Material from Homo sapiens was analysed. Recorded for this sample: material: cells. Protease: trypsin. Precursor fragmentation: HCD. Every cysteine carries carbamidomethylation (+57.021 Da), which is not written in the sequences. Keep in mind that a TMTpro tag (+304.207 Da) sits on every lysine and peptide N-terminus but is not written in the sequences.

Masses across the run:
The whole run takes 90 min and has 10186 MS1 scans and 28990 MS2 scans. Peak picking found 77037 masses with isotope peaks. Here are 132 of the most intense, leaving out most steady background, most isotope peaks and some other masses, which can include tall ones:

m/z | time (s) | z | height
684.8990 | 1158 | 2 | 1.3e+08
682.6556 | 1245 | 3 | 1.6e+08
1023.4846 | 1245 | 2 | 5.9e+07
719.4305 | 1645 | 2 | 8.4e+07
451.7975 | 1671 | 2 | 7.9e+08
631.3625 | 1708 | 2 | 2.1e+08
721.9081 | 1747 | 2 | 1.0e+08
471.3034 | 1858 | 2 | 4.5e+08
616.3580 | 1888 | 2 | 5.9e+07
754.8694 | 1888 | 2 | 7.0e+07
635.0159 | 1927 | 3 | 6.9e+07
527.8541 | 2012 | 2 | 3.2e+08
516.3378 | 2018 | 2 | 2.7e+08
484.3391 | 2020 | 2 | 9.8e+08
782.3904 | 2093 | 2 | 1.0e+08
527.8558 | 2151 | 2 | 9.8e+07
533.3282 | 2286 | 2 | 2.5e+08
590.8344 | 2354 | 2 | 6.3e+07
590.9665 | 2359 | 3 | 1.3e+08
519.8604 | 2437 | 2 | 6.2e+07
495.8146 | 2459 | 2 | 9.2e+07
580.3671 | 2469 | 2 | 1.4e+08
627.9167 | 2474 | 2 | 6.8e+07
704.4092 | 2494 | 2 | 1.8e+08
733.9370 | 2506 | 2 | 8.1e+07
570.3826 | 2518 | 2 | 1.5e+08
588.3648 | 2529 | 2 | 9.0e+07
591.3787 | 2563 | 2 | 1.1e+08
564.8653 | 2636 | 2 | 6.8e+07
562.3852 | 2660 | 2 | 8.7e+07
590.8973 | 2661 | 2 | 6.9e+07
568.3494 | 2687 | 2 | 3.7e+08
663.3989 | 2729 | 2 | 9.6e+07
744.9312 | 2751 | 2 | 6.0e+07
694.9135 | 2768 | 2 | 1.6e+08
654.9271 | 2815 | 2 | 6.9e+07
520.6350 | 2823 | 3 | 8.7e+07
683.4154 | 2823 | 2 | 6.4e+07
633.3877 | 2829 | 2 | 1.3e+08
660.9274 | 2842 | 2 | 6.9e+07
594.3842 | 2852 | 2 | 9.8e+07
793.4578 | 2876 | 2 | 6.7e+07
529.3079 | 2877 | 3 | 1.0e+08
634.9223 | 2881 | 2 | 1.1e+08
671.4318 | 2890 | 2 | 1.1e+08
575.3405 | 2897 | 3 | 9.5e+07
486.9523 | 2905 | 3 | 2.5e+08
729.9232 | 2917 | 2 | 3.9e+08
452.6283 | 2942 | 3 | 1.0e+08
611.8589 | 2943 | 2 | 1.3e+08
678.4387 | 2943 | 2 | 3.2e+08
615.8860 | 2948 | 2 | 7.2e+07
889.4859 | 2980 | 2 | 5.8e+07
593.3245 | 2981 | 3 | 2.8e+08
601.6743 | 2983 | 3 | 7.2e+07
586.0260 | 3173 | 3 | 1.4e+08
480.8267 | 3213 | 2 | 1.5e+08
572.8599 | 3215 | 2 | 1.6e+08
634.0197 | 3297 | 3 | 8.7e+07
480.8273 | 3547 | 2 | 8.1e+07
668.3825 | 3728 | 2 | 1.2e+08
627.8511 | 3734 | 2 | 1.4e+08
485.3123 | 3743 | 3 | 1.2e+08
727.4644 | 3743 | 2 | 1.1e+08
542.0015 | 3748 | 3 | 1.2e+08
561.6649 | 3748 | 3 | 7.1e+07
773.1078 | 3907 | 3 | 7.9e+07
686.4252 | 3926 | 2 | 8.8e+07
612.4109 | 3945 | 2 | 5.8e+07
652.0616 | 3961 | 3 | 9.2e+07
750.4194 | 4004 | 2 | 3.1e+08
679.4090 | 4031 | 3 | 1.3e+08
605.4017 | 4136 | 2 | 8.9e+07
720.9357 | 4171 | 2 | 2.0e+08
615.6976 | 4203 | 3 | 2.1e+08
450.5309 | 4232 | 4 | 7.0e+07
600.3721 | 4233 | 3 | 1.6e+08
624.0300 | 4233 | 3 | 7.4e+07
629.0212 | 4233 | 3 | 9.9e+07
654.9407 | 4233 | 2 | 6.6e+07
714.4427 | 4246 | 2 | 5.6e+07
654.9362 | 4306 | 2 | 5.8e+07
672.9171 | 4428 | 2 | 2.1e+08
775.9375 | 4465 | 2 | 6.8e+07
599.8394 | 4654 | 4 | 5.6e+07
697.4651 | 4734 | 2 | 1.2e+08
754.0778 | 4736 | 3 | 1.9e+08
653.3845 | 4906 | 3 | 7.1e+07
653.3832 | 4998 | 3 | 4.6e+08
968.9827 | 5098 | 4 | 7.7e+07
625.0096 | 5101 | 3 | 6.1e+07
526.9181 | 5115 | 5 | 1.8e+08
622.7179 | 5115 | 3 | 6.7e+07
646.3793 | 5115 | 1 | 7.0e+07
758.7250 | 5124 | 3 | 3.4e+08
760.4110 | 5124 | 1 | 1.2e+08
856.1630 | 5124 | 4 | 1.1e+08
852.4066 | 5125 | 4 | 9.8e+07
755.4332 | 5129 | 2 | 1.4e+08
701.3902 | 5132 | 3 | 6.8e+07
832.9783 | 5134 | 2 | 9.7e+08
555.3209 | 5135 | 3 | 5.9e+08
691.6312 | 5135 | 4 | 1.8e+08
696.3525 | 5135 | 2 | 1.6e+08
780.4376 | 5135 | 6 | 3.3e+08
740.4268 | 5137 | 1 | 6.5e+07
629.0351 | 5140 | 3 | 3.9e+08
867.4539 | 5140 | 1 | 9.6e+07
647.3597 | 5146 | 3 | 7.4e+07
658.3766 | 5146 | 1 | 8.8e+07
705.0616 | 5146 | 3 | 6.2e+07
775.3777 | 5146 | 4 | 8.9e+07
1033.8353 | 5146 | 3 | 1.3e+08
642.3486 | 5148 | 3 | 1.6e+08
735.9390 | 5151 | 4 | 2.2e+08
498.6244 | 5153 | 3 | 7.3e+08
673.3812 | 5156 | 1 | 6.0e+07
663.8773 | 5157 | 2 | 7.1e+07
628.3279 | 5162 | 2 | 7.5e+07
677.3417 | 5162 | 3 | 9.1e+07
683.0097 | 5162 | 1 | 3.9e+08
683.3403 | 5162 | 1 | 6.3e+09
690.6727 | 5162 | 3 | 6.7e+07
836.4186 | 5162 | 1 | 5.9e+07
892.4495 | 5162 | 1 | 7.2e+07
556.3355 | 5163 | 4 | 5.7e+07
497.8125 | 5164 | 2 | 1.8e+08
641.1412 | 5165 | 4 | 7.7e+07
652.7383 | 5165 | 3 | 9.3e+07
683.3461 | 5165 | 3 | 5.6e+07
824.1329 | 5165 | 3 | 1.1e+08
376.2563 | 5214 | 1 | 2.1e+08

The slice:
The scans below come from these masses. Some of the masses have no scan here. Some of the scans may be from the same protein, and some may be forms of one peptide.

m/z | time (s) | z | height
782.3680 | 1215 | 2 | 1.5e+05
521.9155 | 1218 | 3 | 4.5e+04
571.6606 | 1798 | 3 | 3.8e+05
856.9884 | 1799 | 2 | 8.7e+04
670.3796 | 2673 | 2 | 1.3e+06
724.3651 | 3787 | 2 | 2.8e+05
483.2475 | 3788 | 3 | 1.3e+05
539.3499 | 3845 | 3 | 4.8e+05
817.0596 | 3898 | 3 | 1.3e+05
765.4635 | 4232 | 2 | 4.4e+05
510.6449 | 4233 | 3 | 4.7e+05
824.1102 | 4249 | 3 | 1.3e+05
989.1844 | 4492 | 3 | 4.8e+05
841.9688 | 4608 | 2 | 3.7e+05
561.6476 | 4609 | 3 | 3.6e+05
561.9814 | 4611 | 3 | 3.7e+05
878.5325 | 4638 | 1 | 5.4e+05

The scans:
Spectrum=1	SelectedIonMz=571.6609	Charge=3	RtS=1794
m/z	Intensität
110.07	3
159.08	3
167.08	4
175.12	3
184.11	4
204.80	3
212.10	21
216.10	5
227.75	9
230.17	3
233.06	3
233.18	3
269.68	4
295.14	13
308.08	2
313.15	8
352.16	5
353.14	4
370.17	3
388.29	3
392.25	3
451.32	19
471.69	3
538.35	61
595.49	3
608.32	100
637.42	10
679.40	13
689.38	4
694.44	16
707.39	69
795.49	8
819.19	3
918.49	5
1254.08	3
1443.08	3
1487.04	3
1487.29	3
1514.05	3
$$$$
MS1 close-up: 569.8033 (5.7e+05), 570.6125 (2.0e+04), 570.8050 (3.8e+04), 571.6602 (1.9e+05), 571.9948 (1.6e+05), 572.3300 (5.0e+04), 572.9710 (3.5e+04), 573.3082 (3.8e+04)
Candidate sequences: {"STDVPNTGVSK": "99%"}
Marked peaks: 159.08: int TG, 184.11: int PN-CO, 212.10: int PN, 216.10: int NT, 269.68: y2++, 295.14: int PNT-H2O, 313.15: int PNT, 370.17: int PNTG, 392.25: b1+, 451.32: y1+, 538.35: y2+, 608.32: b3+, 637.42: y3+, 679.40: a4+, 689.38: b4-H2O+, 694.44: y4+, 707.39: b4+, 795.49: y5+, 918.49: b6+

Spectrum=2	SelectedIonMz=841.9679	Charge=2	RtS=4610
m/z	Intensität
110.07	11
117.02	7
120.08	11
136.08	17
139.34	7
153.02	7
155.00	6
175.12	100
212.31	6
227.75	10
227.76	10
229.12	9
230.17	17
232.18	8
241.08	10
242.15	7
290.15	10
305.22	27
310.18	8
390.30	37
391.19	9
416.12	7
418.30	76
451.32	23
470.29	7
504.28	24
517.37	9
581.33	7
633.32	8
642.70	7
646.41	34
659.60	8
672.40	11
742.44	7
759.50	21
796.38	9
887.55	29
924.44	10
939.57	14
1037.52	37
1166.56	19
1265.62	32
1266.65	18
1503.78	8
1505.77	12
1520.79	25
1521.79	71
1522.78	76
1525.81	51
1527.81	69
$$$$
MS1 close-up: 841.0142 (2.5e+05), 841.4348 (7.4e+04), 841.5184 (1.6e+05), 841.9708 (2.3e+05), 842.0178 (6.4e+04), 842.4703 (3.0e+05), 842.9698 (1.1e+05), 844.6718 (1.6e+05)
Candidate sequences: {"LVEIQYELTDR": "99%"}
Marked peaks: 136.08: Imm-Y, 175.12: y1+, 229.12: int VE, 242.15: int IQ, 290.15: y2+, 305.22: tag ion, 390.30: a1+, 391.19: y3+, 418.30: b1+, 504.28: y4+, 517.37: b2+, 633.32: y5+, 646.41: b3+, 759.50: b4+, 796.38: y6+, 887.55: b5+, 924.44: y7+, 1037.52: y8+, 1166.56: y9+, 1265.62: y10+

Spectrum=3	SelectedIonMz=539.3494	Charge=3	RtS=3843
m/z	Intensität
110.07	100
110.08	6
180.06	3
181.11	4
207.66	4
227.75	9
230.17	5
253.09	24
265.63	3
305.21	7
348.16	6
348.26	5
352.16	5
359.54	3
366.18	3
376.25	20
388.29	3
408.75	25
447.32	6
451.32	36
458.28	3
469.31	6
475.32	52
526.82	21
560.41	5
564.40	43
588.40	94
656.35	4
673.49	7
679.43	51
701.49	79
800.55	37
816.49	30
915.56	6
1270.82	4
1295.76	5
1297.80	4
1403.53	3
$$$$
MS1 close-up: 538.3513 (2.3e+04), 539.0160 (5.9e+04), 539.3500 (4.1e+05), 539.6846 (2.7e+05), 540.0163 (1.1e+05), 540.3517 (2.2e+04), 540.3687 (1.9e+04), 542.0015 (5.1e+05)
Candidate sequences: {"AVILVHDIK": "99%"}
Marked peaks: 110.07: Imm-H, 253.09: int HD, 305.21: tag ion, 348.26: a1+, 352.16: int VHD, 366.18: int HDI, 376.25: b1+, 408.75: y4++, 447.32: a2+, 451.32: y1+, 458.28: y5++, 469.31: b6++, 475.32: b2+, 526.82: b7++, 560.41: a3+, 564.40: y2+, 588.40: b3+, 673.49: a4+, 679.43: y3+, 701.49: b4+, 800.55: b5+, 816.49: y4+, 915.56: y5+

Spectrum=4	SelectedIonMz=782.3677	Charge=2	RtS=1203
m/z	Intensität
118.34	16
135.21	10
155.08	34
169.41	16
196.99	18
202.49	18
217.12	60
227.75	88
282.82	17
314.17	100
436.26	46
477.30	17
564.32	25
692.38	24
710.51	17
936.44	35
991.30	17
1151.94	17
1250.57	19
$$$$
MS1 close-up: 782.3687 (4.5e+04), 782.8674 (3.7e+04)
Candidate sequences: {"MQQEDQEGPPT": "99%"}
Marked peaks: 155.08: int GP, 217.12: y2+, 314.17: y3+, 436.26: b1+, 564.32: b2+, 692.38: b3+, 936.44: b5+, 1250.57: b8+

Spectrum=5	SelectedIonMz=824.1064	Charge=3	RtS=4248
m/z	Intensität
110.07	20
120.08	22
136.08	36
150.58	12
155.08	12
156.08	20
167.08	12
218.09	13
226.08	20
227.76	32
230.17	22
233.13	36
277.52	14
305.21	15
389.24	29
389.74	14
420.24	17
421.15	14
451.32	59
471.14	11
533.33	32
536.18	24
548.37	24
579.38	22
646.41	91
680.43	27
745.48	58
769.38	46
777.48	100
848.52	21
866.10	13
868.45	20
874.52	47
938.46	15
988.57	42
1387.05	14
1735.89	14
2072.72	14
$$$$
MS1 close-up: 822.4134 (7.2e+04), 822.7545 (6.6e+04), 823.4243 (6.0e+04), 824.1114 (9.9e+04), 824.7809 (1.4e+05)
Candidate sequences: {"DLLVENVPYCDAPTQK": "99%"}
Marked peaks: 136.08: Imm-Y, 305.21: tag ion, 389.24: y4++, 420.24: b1+, 451.32: y1+, 533.33: b2+, 536.18: int PYCD, 579.38: y2+, 646.41: b3+, 680.43: y3+, 745.48: b4+, 777.48: y4+, 848.52: y5+, 874.52: b5+, 988.57: b6+

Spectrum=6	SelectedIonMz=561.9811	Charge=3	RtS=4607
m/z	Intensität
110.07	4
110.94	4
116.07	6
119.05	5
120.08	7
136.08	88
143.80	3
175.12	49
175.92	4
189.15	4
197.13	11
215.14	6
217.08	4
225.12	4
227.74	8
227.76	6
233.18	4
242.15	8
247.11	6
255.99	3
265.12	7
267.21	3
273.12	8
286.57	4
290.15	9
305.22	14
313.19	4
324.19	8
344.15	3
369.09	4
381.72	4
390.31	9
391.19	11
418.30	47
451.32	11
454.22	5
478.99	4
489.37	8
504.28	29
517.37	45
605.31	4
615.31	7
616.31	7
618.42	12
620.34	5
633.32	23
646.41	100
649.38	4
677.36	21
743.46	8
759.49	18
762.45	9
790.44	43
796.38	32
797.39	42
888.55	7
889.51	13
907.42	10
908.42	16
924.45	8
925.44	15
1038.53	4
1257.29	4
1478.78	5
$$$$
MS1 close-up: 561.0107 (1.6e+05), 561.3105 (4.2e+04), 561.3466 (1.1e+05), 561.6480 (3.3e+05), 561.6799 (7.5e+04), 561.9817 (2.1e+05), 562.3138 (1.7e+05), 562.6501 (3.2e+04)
Candidate sequences: {"LVEIQYELTDR via the M+1 peak": "99%"}
Marked peaks: 136.08: Imm-Y, 175.12: y1+, 197.13: int LT-H2O, 215.14: int LT, 217.08: int TD, 242.15: int IQ, 273.12: y2-NH3+, 290.15: y2+, 305.22: tag ion, 390.31: a1+, 391.19: y3+, 418.30: b1+, 489.37: a2+, 504.28: y4+, 517.37: b2+, 615.31: y5-H2O+, 616.31: y5-H2O+ isotope, 618.42: a3+, 633.32: y5+, 646.41: b3+, 759.49: b4+, 796.38: y6+, 797.39: y6+ isotope, 907.42: y7-NH3+, 908.42: y7-NH3+ isotope, 924.45: y7+, 925.44: y7+ isotope

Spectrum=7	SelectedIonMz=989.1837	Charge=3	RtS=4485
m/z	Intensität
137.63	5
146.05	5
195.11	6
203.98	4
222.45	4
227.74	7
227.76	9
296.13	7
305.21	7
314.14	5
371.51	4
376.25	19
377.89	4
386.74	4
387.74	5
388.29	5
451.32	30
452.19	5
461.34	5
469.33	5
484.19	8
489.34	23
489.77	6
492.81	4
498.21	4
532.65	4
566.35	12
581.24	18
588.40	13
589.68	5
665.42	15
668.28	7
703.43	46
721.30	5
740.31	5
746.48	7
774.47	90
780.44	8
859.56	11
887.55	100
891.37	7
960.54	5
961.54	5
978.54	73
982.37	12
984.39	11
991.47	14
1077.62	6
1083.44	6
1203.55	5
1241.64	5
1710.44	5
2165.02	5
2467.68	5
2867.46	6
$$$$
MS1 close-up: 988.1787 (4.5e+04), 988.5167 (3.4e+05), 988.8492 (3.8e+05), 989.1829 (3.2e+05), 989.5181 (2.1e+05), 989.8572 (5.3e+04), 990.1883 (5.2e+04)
Candidate sequences: none found

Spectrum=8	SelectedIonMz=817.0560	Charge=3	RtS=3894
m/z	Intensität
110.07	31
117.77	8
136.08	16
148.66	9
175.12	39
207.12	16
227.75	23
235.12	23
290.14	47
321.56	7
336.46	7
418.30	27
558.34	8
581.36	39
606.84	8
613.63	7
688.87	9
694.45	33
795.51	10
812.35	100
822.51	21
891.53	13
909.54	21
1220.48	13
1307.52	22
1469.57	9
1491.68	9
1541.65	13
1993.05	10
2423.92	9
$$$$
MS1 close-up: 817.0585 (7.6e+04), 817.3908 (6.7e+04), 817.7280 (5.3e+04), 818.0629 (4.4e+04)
Candidate sequences: {"LYLQSPHSYEDPYFDDR": "99%"}
Marked peaks: 110.07: Imm-H, 136.08: Imm-Y, 175.12: y1+, 207.12: int PH-CO, 235.12: int PH, 290.14: y2+, 418.30: b1+, 581.36: b2+, 606.84: b8-H2O++, 688.87: b9-NH3++, 694.45: b3+, 812.35: y6+, 822.51: b4+, 891.53: b5-H2O+, 909.54: b5+

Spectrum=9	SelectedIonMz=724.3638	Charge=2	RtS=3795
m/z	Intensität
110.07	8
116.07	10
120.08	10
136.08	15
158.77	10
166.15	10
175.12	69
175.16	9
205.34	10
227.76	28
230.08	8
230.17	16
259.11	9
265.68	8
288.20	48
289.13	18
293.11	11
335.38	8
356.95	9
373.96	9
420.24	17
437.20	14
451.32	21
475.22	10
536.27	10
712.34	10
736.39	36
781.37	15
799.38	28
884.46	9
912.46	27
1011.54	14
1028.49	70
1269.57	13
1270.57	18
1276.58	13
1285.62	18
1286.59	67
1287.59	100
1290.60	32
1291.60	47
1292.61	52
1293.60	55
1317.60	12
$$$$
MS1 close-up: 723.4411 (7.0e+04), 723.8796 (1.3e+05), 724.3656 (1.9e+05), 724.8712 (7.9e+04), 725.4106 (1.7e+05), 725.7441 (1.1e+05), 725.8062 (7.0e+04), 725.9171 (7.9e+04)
Candidate sequences: {"DYESLVMMR": "99%"}
Marked peaks: 136.08: Imm-Y, 175.12: y1+, 289.13: y2-NH3+, 420.24: b1+, 437.20: y3+, 536.27: y4+, 712.34: b3+, 736.39: y6+, 781.37: b4-H2O+, 799.38: b4+, 912.46: b5+, 1011.54: b6+, 1028.49: y8+

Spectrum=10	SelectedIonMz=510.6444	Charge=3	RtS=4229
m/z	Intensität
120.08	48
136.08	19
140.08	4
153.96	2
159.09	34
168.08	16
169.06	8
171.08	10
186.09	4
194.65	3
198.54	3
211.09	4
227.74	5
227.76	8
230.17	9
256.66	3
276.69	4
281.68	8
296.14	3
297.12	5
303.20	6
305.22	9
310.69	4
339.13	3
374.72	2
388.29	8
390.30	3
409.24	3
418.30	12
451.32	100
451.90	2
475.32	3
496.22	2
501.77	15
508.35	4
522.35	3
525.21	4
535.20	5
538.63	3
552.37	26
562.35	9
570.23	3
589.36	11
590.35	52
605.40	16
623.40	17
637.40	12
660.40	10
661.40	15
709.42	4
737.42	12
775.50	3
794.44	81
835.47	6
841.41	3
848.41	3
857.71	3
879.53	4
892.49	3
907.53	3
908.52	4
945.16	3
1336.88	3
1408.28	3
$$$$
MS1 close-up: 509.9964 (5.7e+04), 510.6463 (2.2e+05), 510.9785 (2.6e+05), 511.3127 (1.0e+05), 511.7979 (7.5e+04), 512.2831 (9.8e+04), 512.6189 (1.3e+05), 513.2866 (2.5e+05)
Candidate sequences: {"IGDFGLATK": "99%"}
Marked peaks: 120.08: Imm-F, 276.69: y2++, 303.20: y3-H2O++, 305.22: tag ion, 390.30: a1+, 418.30: b1+, 451.32: y1+, 475.32: b2+, 552.37: y2+, 562.35: a3+, 590.35: b3+, 605.40: y3-H2O+, 623.40: y3+, 709.42: a4+, 737.42: b4+, 775.50: y5-H2O+, 794.44: b5+, 879.53: a6+, 907.53: b6+

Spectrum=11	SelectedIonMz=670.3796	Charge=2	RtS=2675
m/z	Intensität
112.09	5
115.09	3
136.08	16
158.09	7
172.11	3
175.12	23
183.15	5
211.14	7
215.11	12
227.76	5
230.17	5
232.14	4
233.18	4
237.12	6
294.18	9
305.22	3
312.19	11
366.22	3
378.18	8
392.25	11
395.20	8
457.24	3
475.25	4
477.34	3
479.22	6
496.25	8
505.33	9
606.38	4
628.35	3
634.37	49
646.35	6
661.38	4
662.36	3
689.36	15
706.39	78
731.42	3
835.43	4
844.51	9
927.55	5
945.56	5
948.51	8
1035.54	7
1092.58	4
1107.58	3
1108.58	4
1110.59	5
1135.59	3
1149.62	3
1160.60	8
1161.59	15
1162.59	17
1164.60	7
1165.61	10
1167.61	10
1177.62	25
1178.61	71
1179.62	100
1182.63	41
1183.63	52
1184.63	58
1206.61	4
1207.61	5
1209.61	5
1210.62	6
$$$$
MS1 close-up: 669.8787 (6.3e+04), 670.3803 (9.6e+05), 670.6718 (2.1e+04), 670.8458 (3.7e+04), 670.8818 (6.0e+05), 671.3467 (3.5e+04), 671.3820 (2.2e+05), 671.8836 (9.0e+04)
Candidate sequences: {"SIEPLTYGR": "99%"}
Marked peaks: 112.09: Imm-R-NH3, 136.08: Imm-Y, 158.09: y1-NH3+, 175.12: y1+, 215.11: y2-NH3+, 232.14: y2+, 294.18: int PLT-H2O, 312.19: int PLT, 378.18: y3-NH3+, 392.25: b1+, 395.20: y3+, 475.25: int PLTY, 477.34: a2+, 479.22: y4-NH3+, 496.25: y4+, 505.33: b2+, 606.38: a3+, 634.37: b3+, 661.38: parent-H2O++, 689.36: y6-NH3+, 706.39: y6+, 731.42: b4+, 835.43: y7+, 844.51: b5+, 927.55: b6-H2O+, 945.56: b6+, 948.51: y8+

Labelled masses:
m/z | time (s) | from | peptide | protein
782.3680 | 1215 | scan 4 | MQQEDQEGPPT | DNAJC17
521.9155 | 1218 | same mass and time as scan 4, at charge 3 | MQQEDQEGPPT | DNAJC17
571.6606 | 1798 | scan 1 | STDVPNTGVSK | PKP4
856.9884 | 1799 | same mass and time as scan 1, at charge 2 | STDVPNTGVSK | PKP4
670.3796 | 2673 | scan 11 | SIEPLTYGR | ASCC3
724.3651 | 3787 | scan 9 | DYESLVMMR | DNAJC17
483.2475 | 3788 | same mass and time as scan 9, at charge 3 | DYESLVMMR | DNAJC17
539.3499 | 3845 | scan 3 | AVILVHDIK | ASCC3
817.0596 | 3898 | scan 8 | LYLQSPHSYEDPYFDDR | PKP4
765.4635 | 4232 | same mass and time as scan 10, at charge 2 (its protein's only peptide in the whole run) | IGDFGLATK | PLK1 (rests on one peptide)
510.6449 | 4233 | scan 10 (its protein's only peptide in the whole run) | IGDFGLATK | PLK1 (rests on one peptide)
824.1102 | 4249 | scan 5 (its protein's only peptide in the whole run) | DLLVENVPYCDAPTQK | LYRM7 (rests on one peptide)
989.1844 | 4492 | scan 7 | no label | -
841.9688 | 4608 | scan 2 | LVEIQYELTDR | GIT2
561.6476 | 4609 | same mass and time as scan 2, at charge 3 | LVEIQYELTDR | GIT2
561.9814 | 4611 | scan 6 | LVEIQYELTDR via the M+1 peak | GIT2
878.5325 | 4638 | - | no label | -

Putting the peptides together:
- Scans 1 and 8: 2 peptides of Plakophilin-4 (PKP4, Q99569). These scans cover residues 92-102 and 1131-1147 of its 1192 residues.
- Scans 3 and 11: 2 peptides of Activating signal cointegrator 1 complex subunit 3 (ASCC3, Q8N3C0). These scans cover residues 1701-1709 and 1809-1817 of its 2202 residues.
- Scans 4 and 9: 2 peptides of DnaJ homolog subfamily C member 17 (DNAJC17, Q9NVM6). These scans cover residues 272-280 and 294-304 of its 304 residues.